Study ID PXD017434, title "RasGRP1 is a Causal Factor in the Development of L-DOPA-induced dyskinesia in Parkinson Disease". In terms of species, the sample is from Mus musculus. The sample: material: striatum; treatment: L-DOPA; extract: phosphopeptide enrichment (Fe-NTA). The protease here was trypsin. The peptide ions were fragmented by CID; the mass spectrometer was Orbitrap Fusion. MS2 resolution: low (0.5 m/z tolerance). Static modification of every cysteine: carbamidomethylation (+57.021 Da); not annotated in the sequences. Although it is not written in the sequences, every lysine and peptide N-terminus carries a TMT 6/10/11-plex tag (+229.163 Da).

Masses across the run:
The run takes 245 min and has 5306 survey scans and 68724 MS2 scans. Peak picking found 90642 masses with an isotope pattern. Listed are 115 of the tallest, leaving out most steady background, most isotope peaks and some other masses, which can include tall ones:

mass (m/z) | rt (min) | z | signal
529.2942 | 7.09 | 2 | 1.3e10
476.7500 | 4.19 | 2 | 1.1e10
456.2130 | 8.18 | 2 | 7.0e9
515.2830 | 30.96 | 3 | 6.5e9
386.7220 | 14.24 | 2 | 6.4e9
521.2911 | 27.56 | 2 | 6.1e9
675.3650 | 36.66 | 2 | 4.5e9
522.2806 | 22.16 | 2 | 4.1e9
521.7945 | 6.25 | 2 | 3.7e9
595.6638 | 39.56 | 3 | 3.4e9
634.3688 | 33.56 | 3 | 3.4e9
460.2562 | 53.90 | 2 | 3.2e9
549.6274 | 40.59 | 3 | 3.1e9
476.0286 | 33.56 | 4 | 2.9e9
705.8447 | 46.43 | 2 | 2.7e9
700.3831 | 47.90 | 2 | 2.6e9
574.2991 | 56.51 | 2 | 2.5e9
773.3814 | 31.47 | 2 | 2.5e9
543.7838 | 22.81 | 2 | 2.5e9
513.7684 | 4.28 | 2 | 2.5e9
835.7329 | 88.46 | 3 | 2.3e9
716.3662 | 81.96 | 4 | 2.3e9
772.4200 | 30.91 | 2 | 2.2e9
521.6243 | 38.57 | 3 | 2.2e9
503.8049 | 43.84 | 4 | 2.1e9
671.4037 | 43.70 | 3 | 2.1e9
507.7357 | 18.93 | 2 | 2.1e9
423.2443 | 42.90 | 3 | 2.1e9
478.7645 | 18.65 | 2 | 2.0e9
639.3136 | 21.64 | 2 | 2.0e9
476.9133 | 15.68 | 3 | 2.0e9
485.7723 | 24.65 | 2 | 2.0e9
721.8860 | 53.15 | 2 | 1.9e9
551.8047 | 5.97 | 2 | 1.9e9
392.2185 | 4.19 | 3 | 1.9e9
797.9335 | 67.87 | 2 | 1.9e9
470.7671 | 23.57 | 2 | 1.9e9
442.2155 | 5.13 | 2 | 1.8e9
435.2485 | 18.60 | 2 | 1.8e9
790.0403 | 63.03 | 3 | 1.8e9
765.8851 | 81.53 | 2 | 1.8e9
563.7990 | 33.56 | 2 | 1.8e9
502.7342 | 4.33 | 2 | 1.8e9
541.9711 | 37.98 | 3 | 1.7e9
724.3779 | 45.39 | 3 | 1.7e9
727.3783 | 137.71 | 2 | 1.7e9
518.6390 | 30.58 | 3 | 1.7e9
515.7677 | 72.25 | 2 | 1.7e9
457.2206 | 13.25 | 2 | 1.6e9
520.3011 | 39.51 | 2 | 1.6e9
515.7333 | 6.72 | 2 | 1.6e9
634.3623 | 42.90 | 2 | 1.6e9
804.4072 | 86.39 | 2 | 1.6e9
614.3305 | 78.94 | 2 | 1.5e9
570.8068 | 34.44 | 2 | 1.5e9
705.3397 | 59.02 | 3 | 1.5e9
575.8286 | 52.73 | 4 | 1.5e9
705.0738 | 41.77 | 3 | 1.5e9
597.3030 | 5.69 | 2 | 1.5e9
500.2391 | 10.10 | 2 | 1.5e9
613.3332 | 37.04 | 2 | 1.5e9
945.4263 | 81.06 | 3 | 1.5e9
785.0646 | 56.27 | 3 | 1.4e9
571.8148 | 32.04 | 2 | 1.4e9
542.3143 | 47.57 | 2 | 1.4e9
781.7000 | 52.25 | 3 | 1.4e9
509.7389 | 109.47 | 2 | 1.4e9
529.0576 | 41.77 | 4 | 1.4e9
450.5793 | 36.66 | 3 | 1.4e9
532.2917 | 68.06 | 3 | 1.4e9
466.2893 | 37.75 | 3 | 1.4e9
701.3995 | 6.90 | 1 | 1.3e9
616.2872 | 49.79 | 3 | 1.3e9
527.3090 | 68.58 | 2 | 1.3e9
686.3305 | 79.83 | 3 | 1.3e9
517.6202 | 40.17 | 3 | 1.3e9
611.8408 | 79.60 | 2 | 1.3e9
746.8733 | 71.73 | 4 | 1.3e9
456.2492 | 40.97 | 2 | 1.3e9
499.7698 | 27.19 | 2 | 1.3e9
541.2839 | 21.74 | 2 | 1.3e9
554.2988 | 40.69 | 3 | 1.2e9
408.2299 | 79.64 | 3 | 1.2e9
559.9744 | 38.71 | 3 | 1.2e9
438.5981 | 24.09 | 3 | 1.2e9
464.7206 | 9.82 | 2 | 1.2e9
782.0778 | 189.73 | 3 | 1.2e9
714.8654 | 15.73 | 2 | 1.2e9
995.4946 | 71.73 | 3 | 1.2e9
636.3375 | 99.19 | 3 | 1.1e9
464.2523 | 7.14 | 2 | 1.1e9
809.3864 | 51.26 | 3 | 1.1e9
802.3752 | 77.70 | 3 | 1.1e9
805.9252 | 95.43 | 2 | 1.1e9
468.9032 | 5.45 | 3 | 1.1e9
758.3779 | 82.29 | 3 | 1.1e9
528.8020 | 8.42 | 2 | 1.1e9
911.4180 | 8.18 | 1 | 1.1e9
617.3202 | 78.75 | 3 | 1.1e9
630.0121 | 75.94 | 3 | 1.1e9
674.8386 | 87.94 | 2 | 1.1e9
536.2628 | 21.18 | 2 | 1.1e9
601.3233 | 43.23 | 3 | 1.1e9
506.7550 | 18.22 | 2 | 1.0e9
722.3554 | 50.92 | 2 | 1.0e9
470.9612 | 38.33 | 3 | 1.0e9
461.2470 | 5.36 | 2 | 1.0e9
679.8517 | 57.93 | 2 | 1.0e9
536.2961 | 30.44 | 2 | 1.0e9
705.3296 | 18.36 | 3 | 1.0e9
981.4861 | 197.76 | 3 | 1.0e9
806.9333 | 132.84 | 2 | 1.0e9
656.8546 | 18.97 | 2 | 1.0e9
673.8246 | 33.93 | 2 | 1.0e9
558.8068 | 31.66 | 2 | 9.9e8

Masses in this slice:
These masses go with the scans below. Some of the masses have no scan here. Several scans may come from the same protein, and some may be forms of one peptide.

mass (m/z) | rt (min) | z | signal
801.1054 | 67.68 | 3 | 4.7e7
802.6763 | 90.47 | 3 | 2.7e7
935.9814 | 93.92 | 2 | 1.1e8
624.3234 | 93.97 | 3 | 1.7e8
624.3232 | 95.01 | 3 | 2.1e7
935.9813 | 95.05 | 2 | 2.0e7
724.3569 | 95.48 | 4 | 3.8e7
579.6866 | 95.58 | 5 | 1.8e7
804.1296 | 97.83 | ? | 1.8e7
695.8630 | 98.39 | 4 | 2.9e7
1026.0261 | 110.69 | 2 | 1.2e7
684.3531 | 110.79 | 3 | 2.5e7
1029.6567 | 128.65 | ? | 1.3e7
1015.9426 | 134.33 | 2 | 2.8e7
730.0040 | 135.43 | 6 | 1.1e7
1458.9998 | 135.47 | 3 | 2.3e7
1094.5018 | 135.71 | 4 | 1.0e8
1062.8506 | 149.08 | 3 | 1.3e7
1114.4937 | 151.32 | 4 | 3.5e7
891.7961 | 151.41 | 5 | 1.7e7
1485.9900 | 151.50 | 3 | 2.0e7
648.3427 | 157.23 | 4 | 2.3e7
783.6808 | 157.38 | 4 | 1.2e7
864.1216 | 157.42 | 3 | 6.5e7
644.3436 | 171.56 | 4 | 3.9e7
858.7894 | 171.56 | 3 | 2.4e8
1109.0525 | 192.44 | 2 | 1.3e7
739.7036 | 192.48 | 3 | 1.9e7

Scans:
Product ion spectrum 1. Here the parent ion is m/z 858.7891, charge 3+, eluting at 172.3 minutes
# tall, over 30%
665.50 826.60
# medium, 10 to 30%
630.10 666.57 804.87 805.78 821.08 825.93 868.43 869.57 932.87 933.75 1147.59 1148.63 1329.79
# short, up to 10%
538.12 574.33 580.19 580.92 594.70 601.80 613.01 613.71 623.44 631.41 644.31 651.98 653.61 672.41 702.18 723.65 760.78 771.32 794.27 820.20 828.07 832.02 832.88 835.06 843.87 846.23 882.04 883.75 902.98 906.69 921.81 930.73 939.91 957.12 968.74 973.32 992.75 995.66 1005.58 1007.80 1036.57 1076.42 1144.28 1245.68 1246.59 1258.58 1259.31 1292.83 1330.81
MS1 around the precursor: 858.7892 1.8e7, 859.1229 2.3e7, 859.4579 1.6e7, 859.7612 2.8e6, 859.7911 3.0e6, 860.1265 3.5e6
Likeliest peptide: KDEWGLAAPIS[Phospho]PGPLTPMR, high
Source protein: Microtubule-associated protein 2 (Map2, P20357)
Fragment matches:
y(8) 868.43
y(11) 1245.68
y(11)^2 623.44
b(6)^2 594.70
b(7)^2 630.10
b(8) 1329.79
b(8)^2 665.50
y(11)-98 1147.59
b(11)-98^2 804.87
b(13)-98^2 882.04
b(14)-98^2 930.73
precursor-98^3 826.60
y(8) M+1 869.57
b(8) M+1 1330.81

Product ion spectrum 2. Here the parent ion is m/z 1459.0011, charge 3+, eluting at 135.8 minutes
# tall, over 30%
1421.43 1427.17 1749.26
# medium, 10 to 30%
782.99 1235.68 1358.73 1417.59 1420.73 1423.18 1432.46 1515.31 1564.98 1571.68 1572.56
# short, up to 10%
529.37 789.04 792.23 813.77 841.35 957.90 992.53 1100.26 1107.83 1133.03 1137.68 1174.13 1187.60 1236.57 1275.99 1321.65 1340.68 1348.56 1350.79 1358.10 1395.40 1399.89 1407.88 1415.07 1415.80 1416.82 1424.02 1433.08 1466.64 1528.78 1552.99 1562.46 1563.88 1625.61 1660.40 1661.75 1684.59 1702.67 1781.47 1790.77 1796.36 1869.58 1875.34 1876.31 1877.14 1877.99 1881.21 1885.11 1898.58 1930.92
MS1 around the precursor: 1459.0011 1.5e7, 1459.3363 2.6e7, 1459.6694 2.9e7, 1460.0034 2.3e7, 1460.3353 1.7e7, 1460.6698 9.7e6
Likeliest peptide: ASQPSPPAQEAGYSTLAQSYTPDHPSELPEEPSS[Phospho]PQER, medium; or ASQPSPPAQEAGYSTLAQSYTPDHPSELPEEPS[Phospho]SPQER, very low
Source protein: Microtubule-associated protein 2 (Map2, P20357)
Fragment matches (top candidate):
y(4) 529.37
y(10) 1235.68
y(13) 1564.98
y(14) 1661.75
b(12) 1350.79
b(24)^2 1358.10
y(8)-17 992.53
y(10)-98 1137.68
y(14)-98 1563.88
b(34)-98^2 1875.34
y(10) M+1 1236.57

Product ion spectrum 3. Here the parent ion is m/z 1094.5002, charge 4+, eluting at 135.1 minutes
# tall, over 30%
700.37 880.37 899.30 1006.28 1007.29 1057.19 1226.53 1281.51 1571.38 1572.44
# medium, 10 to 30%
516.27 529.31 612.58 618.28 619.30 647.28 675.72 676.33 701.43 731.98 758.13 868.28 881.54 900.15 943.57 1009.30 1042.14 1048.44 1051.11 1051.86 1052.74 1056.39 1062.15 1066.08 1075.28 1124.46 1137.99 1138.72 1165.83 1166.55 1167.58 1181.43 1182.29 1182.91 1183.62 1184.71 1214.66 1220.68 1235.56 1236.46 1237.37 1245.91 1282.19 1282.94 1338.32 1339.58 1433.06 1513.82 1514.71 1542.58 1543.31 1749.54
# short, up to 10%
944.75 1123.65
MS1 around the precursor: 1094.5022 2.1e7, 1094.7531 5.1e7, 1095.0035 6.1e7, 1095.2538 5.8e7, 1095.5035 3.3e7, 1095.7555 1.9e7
Likeliest peptide: ASQPSPPAQEAGYSTLAQSYTPDHPSELPEEPSS[Phospho]PQER, medium; or ASQPSPPAQEAGYSTLAQSYTPDHPSELPEEPS[Phospho]SPQER, very low
Source protein: Microtubule-associated protein 2 (Map2, P20357)
Fragment matches (top candidate):
y(4) 529.31
y(7) 880.37
y(8) 1009.30
y(10) 1235.56
y(10)^2 618.28
y(17)^2 1006.28
y(19)^2 1137.99
y(20)^2 1181.43
y(21)^2 1245.91
y(22)^2 1281.51
b(3) 516.27
b(5) 700.37
b(13) 1513.82
b(19)^2 1051.11
b(27)^2 1514.71
b(19)-18^2 1042.14
b(20)-18^2 1123.65
b(5) M+1 701.43
y(7) M+1 881.54

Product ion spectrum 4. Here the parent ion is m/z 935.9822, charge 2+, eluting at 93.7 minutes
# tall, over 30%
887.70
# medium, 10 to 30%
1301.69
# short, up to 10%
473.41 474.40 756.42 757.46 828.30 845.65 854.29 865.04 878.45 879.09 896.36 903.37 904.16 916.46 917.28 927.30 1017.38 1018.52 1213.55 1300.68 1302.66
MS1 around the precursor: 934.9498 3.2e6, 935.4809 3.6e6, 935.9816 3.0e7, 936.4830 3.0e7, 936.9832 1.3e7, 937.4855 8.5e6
Likeliest peptide: GSAQESLDTIS[Phospho]PK, low; or GSAQESLDT[Phospho]ISPK, very low
Source protein: Microtubule-associated protein 2 (Map2, P20357), if the peptide is right
Fragment matches (top candidate):
y(2) 473.41
b(8) 1017.38
y(5)-98 756.42
b(10)-18 1213.55
b(11)-98 1300.68
y(2) M+1 474.40

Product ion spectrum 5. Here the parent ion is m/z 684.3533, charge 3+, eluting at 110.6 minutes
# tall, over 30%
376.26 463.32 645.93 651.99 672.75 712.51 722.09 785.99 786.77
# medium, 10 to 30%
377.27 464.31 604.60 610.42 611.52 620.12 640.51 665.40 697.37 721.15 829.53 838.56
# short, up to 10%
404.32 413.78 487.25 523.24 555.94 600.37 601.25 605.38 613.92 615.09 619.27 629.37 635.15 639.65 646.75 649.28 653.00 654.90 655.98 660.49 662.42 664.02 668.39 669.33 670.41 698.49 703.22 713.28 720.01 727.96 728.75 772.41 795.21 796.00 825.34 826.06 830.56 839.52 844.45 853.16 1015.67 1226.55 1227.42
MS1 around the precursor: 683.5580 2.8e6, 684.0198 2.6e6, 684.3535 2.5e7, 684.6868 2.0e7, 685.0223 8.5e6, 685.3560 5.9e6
Likeliest peptide: TGVIQTS[Phospho]TEQSFSK, low; or TGVIQTST[Phospho]EQSFSK, very low
Source protein: Microtubule-associated protein 2 (Map2, P20357)
Fragment matches (top candidate):
y(1) 376.26
y(2) 463.32
y(3) 610.42
y(4) 697.37
y(9)^2 662.42
b(3) 487.25
b(4) 600.37
b(6) 829.53
b(9) 1226.55
b(11)^2 721.15
b(12)^2 795.21
b(13)^2 838.56
b(11)-98^2 672.75
b(11)-18^2 712.51
b(12)-18^2 785.99
precursor-98^3 651.99
y(1) M+1 377.27
y(2) M+1 464.31
y(4) M+1 698.49
b(6) M+1 830.56
b(9) M+1 1227.42

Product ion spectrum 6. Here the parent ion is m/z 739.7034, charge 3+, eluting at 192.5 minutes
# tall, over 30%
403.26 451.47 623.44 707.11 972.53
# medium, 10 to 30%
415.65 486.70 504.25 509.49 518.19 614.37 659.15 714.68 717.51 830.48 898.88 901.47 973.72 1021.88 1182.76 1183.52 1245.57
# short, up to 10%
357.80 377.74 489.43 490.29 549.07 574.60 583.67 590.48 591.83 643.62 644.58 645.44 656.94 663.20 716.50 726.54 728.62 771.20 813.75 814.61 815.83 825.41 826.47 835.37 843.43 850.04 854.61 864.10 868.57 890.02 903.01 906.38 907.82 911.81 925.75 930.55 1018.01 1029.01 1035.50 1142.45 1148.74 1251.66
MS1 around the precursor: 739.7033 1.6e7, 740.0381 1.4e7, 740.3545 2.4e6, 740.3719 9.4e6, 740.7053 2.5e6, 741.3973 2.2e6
Relative to scan 1, this peptide measures about 357.26 Da lighter. Shared peaks include scan 1's y(8), y(11) and y(11)^2. Shifted by that mass, divided by the ion's charge: that scan's b(7)^2 to 451.47 (b(6)^2 here), b(8) to 972.53 (b(7) here).
Likeliest peptide: DEWGLAAPIS[Phospho]PGPLTPMR, high
Source protein: Microtubule-associated protein 2 (Map2, P20357)
Fragment matches:
y(3) 403.26
y(4) 504.25
y(6)^2 357.80
y(8) 868.57
y(9) 1035.50
y(9)^2 518.19
y(10) 1148.74
y(11) 1245.57
y(11)^2 623.44
y(12)^2 659.15
b(4) 717.51
b(5) 830.48
b(6) 901.47
b(6)^2 451.47
b(7) 972.53
b(9) 1182.76
b(9)^2 591.83
b(17)^2 1021.88
y(9)-18^2 509.49
y(11)-18^2 614.37
y(13)-98^2 645.44
b(10)-98 1251.66
precursor-98^3 707.11
b(7) M+1 973.72

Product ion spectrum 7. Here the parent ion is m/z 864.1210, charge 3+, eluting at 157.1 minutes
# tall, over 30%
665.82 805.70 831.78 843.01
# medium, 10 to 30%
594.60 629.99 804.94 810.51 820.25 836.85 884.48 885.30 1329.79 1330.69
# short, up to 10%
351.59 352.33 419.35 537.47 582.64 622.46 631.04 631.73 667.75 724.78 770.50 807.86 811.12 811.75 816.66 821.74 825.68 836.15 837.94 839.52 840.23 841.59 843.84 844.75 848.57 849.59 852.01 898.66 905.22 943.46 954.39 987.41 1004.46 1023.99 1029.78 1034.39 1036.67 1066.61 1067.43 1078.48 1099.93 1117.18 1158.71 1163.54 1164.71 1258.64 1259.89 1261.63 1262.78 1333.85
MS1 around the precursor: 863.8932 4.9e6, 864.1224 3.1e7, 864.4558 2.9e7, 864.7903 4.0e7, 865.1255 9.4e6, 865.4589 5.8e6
Relative to scan 1, the neutral mass is about 16.00 Da heavier. Shared peaks include that scan's b(6)^2, b(7)^2, b(8) and b(8)^2. Shifted by that mass, divided by the ion's charge: scan 1's y(8) to 884.48, y(11) to 1261.63, y(11)^2 to 631.73.
Likeliest peptide: KDEWGLAAPIS[Phospho]PGPLTPM[Oxidation]R, fairly high
Source protein: Microtubule-associated protein 2 (Map2, P20357)
Fragment matches:
y(3) 419.35
y(8) 884.48
y(10) 1164.71
y(11) 1261.63
y(11)^2 631.73
b(6)^2 594.60
b(7)^2 629.99
b(8) 1329.79
b(8)^2 665.82
y(10)-98 1066.61
b(11)-98^2 804.94
precursor-98^3 831.78
y(8) M+1 885.30
y(11) M+1 1262.78

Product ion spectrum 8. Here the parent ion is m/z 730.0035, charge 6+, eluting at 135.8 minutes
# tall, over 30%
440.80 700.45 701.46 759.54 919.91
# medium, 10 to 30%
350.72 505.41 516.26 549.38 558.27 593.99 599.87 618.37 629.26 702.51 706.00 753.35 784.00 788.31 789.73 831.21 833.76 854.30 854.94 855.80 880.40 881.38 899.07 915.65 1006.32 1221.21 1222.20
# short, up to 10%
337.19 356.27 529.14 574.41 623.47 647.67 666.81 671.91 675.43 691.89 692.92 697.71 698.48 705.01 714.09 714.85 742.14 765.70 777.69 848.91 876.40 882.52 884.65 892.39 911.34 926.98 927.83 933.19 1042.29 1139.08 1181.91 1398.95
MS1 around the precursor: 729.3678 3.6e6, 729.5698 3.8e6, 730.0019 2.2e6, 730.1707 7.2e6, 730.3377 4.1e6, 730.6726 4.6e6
Likeliest peptide: ASQPSPPAQEAGYSTLAQSYTPDHPSELPEEPSS[Phospho]PQER, medium; or ASQPSPPAQEAGYSTLAQSYTPDHPSELPEEPS[Phospho]SPQER, very low
Source protein: Microtubule-associated protein 2 (Map2, P20357)
Fragment matches (top candidate):
y(4) 529.14
y(7) 880.40
y(7)^2 440.80
y(8)^2 505.41
y(10)^2 618.37
y(20)^2 1181.91
y(20)^3 788.31
y(23)^3 892.39
b(3) 516.26
b(5) 700.45
y(8)-98 911.34
y(24)-18^3 919.91
b(7)-18 876.40
b(19)-18^2 1042.29
precursor-98^6 714.09
y(7) M+1 881.38

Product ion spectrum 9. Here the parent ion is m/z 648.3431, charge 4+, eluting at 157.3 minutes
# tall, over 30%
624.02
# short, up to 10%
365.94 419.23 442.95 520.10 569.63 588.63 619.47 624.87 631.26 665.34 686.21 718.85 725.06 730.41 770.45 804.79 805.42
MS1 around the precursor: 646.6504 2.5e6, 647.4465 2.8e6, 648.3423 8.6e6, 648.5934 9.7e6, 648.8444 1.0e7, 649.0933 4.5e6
Likeliest peptide: KDEWGLAAPIS[Phospho]PGPLTPM[Oxidation]R, fairly high
Source protein: Microtubule-associated protein 2 (Map2, P20357)
Fragment matches:
y(8)^2 442.95
b(8)^2 665.34
b(11)-98^2 805.42
precursor-98^4 624.02

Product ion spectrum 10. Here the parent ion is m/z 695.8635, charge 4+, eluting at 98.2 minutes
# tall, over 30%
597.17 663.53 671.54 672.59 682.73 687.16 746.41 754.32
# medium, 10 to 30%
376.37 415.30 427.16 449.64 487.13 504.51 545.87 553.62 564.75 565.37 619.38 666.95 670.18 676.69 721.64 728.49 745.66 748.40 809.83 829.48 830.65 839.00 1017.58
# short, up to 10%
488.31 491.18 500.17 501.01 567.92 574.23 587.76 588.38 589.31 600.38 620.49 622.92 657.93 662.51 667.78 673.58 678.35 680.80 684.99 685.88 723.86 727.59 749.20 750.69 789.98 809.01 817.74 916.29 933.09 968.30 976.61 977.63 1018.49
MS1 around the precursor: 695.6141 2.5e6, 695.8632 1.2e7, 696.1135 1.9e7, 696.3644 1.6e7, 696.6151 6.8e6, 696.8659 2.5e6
Likeliest peptide: TGVIQTSTEQS[Phospho]FSKEDQK, low; or TGVIQTST[Phospho]EQSFSKEDQK, very low; or TGVIQTS[Phospho]TEQSFSKEDQK, very low; or TGVIQTSTEQSFS[Phospho]KEDQK, very low
Source protein: Microtubule-associated protein 2 (Map2, P20357)
Fragment matches (top candidate):
y(1) 376.37
y(3) 619.38
y(4) 748.40
y(6)^2 597.17
y(9)^3 545.87
y(11)^2 933.09
y(12)^2 976.61
b(4) 600.38
b(5) 728.49
b(6) 829.48
b(8) 1017.58
b(11)^2 721.64
precursor-98^4 671.54
y(3) M+1 620.49
b(8) M+1 1018.49

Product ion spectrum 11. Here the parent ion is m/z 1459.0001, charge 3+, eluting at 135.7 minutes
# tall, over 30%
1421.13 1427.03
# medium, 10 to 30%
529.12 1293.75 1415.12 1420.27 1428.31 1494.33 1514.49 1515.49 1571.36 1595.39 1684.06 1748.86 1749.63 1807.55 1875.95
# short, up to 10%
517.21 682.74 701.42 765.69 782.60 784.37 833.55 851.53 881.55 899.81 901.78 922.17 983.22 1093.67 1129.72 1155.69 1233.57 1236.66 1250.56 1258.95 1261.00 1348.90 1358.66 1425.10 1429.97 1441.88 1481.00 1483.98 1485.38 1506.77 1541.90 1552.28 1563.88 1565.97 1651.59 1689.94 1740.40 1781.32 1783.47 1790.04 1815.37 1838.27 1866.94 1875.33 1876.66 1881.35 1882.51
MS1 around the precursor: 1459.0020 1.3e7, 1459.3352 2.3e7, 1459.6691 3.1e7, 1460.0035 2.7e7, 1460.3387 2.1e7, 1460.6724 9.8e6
Likeliest peptide: ASQPSPPAQEAGYSTLAQSYTPDHPSELPEEPSS[Phospho]PQER, medium; or ASQPSPPAQEAGYSTLAQSYTPDHPSELPEEPS[Phospho]SPQER, very low
Source protein: Microtubule-associated protein 2 (Map2, P20357)
Fragment matches (top candidate):
y(4) 529.12
y(27)^2 1541.90
y(33)^2 1838.27
b(9) 1093.67
b(11) 1293.75
b(27)^2 1514.49
b(30)^2 1684.06
y(11)-98 1250.56
y(14)-98 1563.88
y(21)-18^2 1236.66
y(35)-98^2 1881.35
b(34)-98^2 1875.33

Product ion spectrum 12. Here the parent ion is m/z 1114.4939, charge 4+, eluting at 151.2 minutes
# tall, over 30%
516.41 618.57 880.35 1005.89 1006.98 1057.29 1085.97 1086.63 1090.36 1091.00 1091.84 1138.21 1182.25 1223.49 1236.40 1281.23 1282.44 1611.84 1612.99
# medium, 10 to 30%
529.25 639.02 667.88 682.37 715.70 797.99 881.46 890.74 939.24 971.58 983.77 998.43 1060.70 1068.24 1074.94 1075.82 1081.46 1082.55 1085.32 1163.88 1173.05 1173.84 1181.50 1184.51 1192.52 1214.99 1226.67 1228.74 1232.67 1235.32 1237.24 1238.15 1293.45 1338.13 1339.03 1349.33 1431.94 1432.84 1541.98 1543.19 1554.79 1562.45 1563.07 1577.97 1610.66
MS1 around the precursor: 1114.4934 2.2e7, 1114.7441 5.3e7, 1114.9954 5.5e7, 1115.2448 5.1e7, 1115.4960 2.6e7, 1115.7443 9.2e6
Likeliest peptide: ASQPS[Phospho]PPAQEAGYSTLAQSYTPDHPSELPEEPSS[Phospho]PQER, medium; or ASQPS[Phospho]PPAQEAGYSTLAQSYTPDHPSELPEEPS[Phospho]SPQER, very low
Source protein: Microtubule-associated protein 2 (Map2, P20357), if the peptide is right
Fragment matches (top candidate):
y(4) 529.25
y(7) 880.35
y(10) 1235.32
y(10)^2 618.57
y(17)^2 1005.89
y(20)^2 1181.50
y(22)^2 1281.23
y(25)^2 1431.94
y(27)^2 1541.98
b(3) 516.41
b(19)^2 1091.00
b(21)^2 1223.49
b(5)-98 682.37
y(19)^2 or y(9) 1138.21
b(28)^2 or b(29)-98^2 1610.66
precursor-98^4 1090.36
y(7) M+1 881.46

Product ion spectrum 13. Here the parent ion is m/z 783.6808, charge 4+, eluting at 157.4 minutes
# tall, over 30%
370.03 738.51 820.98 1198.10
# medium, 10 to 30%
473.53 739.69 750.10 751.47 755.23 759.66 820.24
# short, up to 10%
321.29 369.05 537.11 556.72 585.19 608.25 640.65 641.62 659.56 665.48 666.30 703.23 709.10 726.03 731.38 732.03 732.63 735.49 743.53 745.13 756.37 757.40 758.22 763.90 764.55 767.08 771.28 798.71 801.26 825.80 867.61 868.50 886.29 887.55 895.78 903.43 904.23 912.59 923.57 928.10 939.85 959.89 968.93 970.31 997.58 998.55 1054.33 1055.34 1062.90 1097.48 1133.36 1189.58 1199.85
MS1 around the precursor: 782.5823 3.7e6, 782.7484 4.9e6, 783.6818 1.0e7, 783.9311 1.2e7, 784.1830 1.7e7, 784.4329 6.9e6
Likeliest peptide: KQSTEPS[Phospho]IVMPSIGLSAEPPAPK, low; or KQS[Phospho]TEPSIVMPSIGLSAEPPAPK, very low; or KQST[Phospho]EPSIVMPSIGLSAEPPAPK, very low; or KQSTEPSIVMPS[Phospho]IGLSAEPPAPK, very low
Source protein: Microtubule-associated protein 2 (Map2, P20357)
Fragment matches (top candidate):
y(2) 473.53
y(4) 641.62
y(5) 738.51
y(5)^2 370.03
y(6) 867.61
b(9)^2 755.23
b(15)^2 1054.33
b(18)^2 1198.10
b(11)-98^2 820.24
precursor-98^4 759.66
y(5) M+1 739.69
y(6) M+1 868.50

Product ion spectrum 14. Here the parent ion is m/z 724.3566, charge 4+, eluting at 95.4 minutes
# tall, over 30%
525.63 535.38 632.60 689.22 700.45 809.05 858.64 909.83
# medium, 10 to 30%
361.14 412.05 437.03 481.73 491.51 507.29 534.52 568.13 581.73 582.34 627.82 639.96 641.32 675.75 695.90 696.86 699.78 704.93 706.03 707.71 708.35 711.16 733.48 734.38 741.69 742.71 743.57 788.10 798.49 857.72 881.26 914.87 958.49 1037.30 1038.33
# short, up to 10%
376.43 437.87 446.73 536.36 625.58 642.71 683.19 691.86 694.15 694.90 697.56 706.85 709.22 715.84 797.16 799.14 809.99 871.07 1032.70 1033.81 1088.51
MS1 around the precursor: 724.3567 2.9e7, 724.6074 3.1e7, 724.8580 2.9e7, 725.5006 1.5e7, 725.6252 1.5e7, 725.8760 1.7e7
Likeliest peptide: APHWTSASLTEAAAHPHS[Phospho]PEMK, high
Source protein: Microtubule-associated protein 2 (Map2, P20357)
Fragment matches:
y(1) 376.43
y(2) 507.29
y(4) 733.48
b(3) 535.38
b(5)^2 412.05
b(8)^2 534.52
b(11)^2 706.03
b(12)^2 741.69
b(15)^2 881.26
y(13)-98^2 809.05
b(18)-98^2 1032.70
y(17)^2 or y(6) 1037.30
b(3) M+1 536.36
y(4) M+1 734.38

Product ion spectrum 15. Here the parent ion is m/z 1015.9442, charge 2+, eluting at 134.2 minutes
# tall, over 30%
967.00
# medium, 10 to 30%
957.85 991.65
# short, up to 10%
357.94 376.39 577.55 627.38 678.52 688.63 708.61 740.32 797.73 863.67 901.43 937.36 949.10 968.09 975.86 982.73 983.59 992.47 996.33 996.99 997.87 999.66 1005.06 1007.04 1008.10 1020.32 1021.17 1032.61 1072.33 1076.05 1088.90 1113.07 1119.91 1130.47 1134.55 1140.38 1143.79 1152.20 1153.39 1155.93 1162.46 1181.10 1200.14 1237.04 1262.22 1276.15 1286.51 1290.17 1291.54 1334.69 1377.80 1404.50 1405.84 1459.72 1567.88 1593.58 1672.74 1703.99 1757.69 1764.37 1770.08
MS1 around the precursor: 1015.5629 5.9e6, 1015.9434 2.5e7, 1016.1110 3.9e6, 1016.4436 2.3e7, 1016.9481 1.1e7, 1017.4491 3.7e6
Likeliest peptide: S[Phospho]TELGSDYYELSDSR, medium; or ST[Phospho]ELGSDYYELSDSR, very low
Source protein: Microtubule-associated protein 2 (Map2, P20357)
Fragment matches (top candidate):
y(5) 577.55
y(8) 1032.61
y(11) 1291.54
b(3) 627.38
b(4) 740.32
b(7) 999.66
b(8) 1162.46
b(11) 1567.88
y(9)-17 1130.47
b(7)-98 901.43
a(8) 1134.55
precursor-98^2 967.00
precursor-18^2 1007.04

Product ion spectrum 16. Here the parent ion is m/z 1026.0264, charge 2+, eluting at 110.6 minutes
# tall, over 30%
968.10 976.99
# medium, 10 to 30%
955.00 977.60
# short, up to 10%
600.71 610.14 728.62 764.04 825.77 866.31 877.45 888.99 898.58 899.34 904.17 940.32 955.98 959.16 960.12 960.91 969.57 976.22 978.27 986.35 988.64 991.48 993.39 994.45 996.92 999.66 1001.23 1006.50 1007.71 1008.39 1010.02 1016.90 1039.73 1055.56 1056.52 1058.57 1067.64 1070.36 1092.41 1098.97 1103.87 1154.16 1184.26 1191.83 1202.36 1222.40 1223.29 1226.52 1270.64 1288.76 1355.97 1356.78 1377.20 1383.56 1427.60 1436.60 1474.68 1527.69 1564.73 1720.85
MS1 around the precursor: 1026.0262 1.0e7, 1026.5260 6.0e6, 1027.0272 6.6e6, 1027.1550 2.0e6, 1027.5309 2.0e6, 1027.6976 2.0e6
Likeliest peptide: TGVIQTS[Phospho]TEQSFSK, medium; or TGVIQT[Phospho]STEQSFSK, very low
Source protein: Microtubule-associated protein 2 (Map2, P20357)
Fragment matches (top candidate):
y(6) 955.00
y(7) 1055.56
y(13) 1720.85
b(5) 728.62
b(7)-98 898.58
b(8)-98 999.66
precursor-98^2 976.99
y(6) M+1 955.98
y(7) M+1 1056.52

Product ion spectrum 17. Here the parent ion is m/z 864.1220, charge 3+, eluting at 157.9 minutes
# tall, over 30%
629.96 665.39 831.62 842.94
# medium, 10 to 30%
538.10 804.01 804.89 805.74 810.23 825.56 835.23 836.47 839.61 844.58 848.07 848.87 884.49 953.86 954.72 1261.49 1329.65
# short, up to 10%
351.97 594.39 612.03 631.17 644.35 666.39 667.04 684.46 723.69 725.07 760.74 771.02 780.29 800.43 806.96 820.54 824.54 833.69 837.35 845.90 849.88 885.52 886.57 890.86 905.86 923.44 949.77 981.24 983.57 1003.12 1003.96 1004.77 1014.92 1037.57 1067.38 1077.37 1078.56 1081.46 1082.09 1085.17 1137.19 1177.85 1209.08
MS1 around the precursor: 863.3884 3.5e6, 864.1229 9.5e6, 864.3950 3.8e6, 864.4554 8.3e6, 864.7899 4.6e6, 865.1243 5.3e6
The same precursor as scan 7. The peaks in common include that scan's b(6)^2, b(7)^2, b(8), b(8)^2, y(8) and y(11).
Likeliest peptide: KDEWGLAAPIS[Phospho]PGPLTPM[Oxidation]R, fairly high; or KDEWGLAAPISPGPLT[Phospho]PM[Oxidation]R, very low
Source protein: Microtubule-associated protein 2 (Map2, P20357)
Fragment matches (top candidate):
y(8) 884.49
y(11) 1261.49
y(12)^2 667.04
b(5)^2 538.10
b(6)^2 594.39
b(7)^2 629.96
b(8) 1329.65
b(8)^2 665.39
b(2)-18 684.46
b(11)-98^2 804.89
b(16)-98^2 1037.57
precursor-98^3 831.62
y(8) M+1 885.52

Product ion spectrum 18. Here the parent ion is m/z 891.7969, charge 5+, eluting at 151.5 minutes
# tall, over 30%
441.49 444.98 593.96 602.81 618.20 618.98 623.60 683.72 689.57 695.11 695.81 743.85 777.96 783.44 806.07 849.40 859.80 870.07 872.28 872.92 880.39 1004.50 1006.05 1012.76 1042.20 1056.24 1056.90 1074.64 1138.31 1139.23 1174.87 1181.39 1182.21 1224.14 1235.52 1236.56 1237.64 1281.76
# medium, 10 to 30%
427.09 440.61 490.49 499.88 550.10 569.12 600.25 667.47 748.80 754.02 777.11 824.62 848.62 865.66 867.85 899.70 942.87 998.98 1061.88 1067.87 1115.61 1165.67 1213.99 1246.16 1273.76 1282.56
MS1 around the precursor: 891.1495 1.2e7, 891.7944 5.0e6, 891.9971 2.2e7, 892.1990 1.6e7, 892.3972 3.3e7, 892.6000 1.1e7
Likeliest peptide: ASQPS[Phospho]PPAQEAGYSTLAQSYTPDHPSELPEEPSS[Phospho]PQER, low; or ASQPS[Phospho]PPAQEAGYSTLAQSYTPDHPSELPEEPS[Phospho]SPQER, very low; or AS[Phospho]QPSPPAQEAGYSTLAQSYTPDHPSELPEEPSS[Phospho]PQER, very low
Source protein: Microtubule-associated protein 2 (Map2, P20357), if the peptide is right
Fragment matches (top candidate):
y(6) 783.44
y(7) 880.39
y(7)^2 440.61
y(10) 1235.52
y(20)^2 1181.39
b(19)-98^2 1042.20
b(21)-18^2 1213.99
y(9) or y(19)^2 1138.31
precursor-98^5 872.28
y(10) M+1 1236.56

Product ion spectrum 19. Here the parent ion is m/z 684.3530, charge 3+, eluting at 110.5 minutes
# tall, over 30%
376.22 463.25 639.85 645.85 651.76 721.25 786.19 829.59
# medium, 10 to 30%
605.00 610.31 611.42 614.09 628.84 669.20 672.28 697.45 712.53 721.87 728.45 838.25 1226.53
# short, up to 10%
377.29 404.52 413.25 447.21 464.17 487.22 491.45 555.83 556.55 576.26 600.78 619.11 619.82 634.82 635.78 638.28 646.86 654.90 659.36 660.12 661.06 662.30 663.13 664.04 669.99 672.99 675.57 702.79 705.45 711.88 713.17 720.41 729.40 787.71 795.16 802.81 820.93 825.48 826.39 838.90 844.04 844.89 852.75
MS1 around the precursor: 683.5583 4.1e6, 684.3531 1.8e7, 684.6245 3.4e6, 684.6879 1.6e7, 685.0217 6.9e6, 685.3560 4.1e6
Likeliest peptide: TGVIQTS[Phospho]TEQSFSK, medium; or TGVIQTST[Phospho]EQSFSK, very low
Source protein: Microtubule-associated protein 2 (Map2, P20357)
Fragment matches (top candidate):
y(1) 376.22
y(2) 463.25
y(3) 610.31
y(4) 697.45
y(5) 825.48
y(5)^2 413.25
y(9)^2 662.30
b(3) 487.22
b(5) 728.45
b(9) 1226.53
b(9)^2 614.09
b(11)^2 721.25
b(12)^2 795.16
b(13)^2 838.25
b(9)-18^2 605.00
b(10)-98^2 628.84
b(11)-98^2 672.28
b(11)-18^2 712.53
b(6) or b(13)-18^2 829.59
precursor-98^3 651.76
y(1) M+1 377.29
y(2) M+1 464.17
y(3) M+1 611.42
b(5) M+1 729.40

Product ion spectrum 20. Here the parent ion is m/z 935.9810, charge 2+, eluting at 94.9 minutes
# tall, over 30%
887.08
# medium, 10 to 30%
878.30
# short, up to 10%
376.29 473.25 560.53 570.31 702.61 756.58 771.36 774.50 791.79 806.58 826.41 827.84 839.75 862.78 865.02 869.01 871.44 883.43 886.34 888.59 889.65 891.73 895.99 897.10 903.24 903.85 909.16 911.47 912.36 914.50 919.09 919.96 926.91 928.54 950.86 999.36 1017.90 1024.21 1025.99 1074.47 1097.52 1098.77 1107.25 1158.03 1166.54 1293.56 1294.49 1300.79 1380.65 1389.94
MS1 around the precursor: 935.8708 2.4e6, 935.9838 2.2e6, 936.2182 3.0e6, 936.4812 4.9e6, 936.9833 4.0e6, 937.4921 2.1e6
Likeliest peptide: GSAQES[Phospho]LDTISPK, fairly high
Source protein: Microtubule-associated protein 2 (Map2, P20357)
Fragment matches:
y(2) 473.25
y(3) 560.53
y(5) 774.50
b(8) 1097.52
y(6)-18 871.44
b(6)-98 771.36
b(8)-98 999.36
b(10)-18 1293.56
b(11)-98 1300.79
b(11)-18 1380.65
precursor-98^2 887.08
precursor-18^2 926.91

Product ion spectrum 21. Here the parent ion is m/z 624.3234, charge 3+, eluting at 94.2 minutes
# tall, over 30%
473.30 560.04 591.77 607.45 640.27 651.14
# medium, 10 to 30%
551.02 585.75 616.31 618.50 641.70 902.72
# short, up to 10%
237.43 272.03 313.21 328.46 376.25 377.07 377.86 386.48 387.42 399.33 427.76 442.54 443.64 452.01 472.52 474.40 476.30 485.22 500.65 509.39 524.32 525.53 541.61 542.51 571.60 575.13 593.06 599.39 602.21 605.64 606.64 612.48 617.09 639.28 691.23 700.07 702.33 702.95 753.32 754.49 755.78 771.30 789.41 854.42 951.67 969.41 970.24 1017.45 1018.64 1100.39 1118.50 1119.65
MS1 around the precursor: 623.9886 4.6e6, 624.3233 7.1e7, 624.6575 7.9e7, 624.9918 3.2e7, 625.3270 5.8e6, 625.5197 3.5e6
Likeliest peptide: GSAQESLDTIS[Phospho]PK, high
Source protein: Microtubule-associated protein 2 (Map2, P20357)
Fragment matches:
y(1) 376.25
y(2) 473.30
y(3) 640.27
y(4) 753.32
y(5) 854.42
y(5)^2 427.76
y(6) 969.41
y(6)^2 485.22
y(8)^2 585.75
b(5) 702.33
b(6) 789.41
b(8) 1017.45
b(8)^2 509.39
b(9) 1118.50
b(9)^2 560.04
b(10)^2 616.31
b(9)-18^2 551.02
b(10)-18^2 607.45
b(11)-98^2 651.14
precursor-98^3 591.77
precursor-18^3 618.50
y(2) M+1 474.40
b(8) M+1 1018.64
b(9) M+1 1119.65

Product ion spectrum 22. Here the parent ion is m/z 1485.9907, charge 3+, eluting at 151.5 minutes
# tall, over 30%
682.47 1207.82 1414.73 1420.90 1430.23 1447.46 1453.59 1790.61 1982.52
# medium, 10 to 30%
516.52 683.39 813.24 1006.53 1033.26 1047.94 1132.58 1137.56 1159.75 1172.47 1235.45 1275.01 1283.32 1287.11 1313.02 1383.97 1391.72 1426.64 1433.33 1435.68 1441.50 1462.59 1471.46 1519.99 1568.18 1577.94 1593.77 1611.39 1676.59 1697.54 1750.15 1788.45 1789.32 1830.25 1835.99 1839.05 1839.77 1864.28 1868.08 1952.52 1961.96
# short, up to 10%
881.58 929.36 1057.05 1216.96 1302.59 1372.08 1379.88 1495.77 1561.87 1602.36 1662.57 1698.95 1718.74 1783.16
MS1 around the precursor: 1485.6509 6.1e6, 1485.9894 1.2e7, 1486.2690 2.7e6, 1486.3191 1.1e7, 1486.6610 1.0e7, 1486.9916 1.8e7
Likeliest peptide: ASQPSPPAQEAGYSTLAQSYT[Phospho]PDHPSELPEEPSS[Phospho]PQER selected as M+1, very low; or ASQPS[Phospho]PPAQEAGYSTLAQSYTPDHPSELPEEPSS[Phospho]PQER selected as M+1, very low; or ASQPSPPAQEAGYSTLAQSYTPDHPS[Phospho]ELPEEPSS[Phospho]PQER selected as M+1, very low
Source protein: Microtubule-associated protein 2 (Map2, P20357), if the peptide is right
Fragment matches (top candidate):
y(10) 1235.45
y(25)^2 1471.46
y(32)^2 1830.25
b(20)^2 1132.58
b(31)^2 1788.45
y(10)-98 1137.56
y(20)-98^2 1172.47
y(28)-98^2 1568.18
b(5)-18 682.47
b(13)-18 1495.77
b(17)-18 1868.08
b(28)-98^2 1561.87

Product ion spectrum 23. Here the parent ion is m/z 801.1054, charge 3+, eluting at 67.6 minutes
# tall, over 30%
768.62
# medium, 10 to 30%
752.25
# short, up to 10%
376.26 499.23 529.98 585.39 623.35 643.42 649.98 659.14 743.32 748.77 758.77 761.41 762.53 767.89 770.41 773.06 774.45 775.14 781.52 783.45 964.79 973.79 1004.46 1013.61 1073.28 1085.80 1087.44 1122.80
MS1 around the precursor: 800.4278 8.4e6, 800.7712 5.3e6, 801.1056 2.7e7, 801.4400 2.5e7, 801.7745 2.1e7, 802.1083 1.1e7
Likeliest peptide: ES[Phospho]SKDEEPLKDK, low; or ESS[Phospho]KDEEPLKDK, low
Source protein: Microtubule-associated protein 2 (Map2, P20357)
Fragment matches (top candidate):
y(1) 376.26
y(5)^2 529.98
y(7)^2 659.14
b(11)-98^2 964.79
precursor-98^3 768.62

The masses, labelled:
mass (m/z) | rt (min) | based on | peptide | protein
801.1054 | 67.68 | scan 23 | ES[Phospho]SKDEEPLKDK (site uncertain) | Map2
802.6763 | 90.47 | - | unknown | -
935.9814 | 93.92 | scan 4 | GSAQESLDTIS[Phospho]PK (only a guess) | Map2, if the peptide is right
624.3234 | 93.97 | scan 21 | GSAQESLDTIS[Phospho]PK | Map2
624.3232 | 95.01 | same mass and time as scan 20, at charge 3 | GSAQES[Phospho]LDTISPK | Map2
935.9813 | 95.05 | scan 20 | GSAQES[Phospho]LDTISPK | Map2
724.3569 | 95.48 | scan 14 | APHWTSASLTEAAAHPHS[Phospho]PEMK | Map2
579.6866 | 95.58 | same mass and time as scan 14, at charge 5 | APHWTSASLTEAAAHPHS[Phospho]PEMK | Map2
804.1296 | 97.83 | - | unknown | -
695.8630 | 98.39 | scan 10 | TGVIQTSTEQS[Phospho]FSKEDQK (site uncertain) | Map2
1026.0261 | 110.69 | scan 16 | TGVIQTS[Phospho]TEQSFSK (site uncertain) | Map2
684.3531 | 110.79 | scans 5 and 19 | TGVIQTS[Phospho]TEQSFSK (site uncertain) | Map2
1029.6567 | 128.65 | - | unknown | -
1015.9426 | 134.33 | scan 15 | S[Phospho]TELGSDYYELSDSR (site uncertain) | Map2
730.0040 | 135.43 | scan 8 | ASQPSPPAQEAGYSTLAQSYTPDHPSELPEEPSS[Phospho]PQER (site uncertain) | Map2
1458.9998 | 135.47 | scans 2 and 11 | ASQPSPPAQEAGYSTLAQSYTPDHPSELPEEPSS[Phospho]PQER (site uncertain) | Map2
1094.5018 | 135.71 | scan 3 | ASQPSPPAQEAGYSTLAQSYTPDHPSELPEEPSS[Phospho]PQER (site uncertain) | Map2
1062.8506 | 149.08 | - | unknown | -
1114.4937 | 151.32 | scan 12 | ASQPS[Phospho]PPAQEAGYSTLAQSYTPDHPSELPEEPSS[Phospho]PQER (uncertain) | Map2, if the peptide is right
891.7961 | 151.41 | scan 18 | ASQPS[Phospho]PPAQEAGYSTLAQSYTPDHPSELPEEPSS[Phospho]PQER (uncertain) | Map2, if the peptide is right
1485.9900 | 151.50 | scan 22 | ASQPSPPAQEAGYSTLAQSYT[Phospho]PDHPSELPEEPSS[Phospho]PQER selected as M+1 (only a guess) | Map2, if the peptide is right
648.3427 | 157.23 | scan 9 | KDEWGLAAPIS[Phospho]PGPLTPM[Oxidation]R | Map2
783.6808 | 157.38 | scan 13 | KQSTEPS[Phospho]IVMPSIGLSAEPPAPK (site uncertain) | Map2
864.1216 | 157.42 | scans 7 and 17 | KDEWGLAAPIS[Phospho]PGPLTPM[Oxidation]R | Map2
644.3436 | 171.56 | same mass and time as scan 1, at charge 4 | KDEWGLAAPIS[Phospho]PGPLTPMR | Map2
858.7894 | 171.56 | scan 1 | KDEWGLAAPIS[Phospho]PGPLTPMR | Map2
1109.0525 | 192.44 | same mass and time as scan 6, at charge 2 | DEWGLAAPIS[Phospho]PGPLTPMR | Map2
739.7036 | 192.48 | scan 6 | DEWGLAAPIS[Phospho]PGPLTPMR | Map2

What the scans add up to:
- Scans 1, 2, 3, 5, 6, 7, 8, 9, 10, 11, 13, 14, 15, 16, 17, 19, 20, 21 and 23: 10 peptides of Microtubule-associated protein 2 (Map2, P20357). These scans cover residues 11-32, 236-258, 273-291, 363-374, 466-483, 583-610 and 622-659 of its 1828 residues. Scans 4, 12, 18 and 22 may belong here too.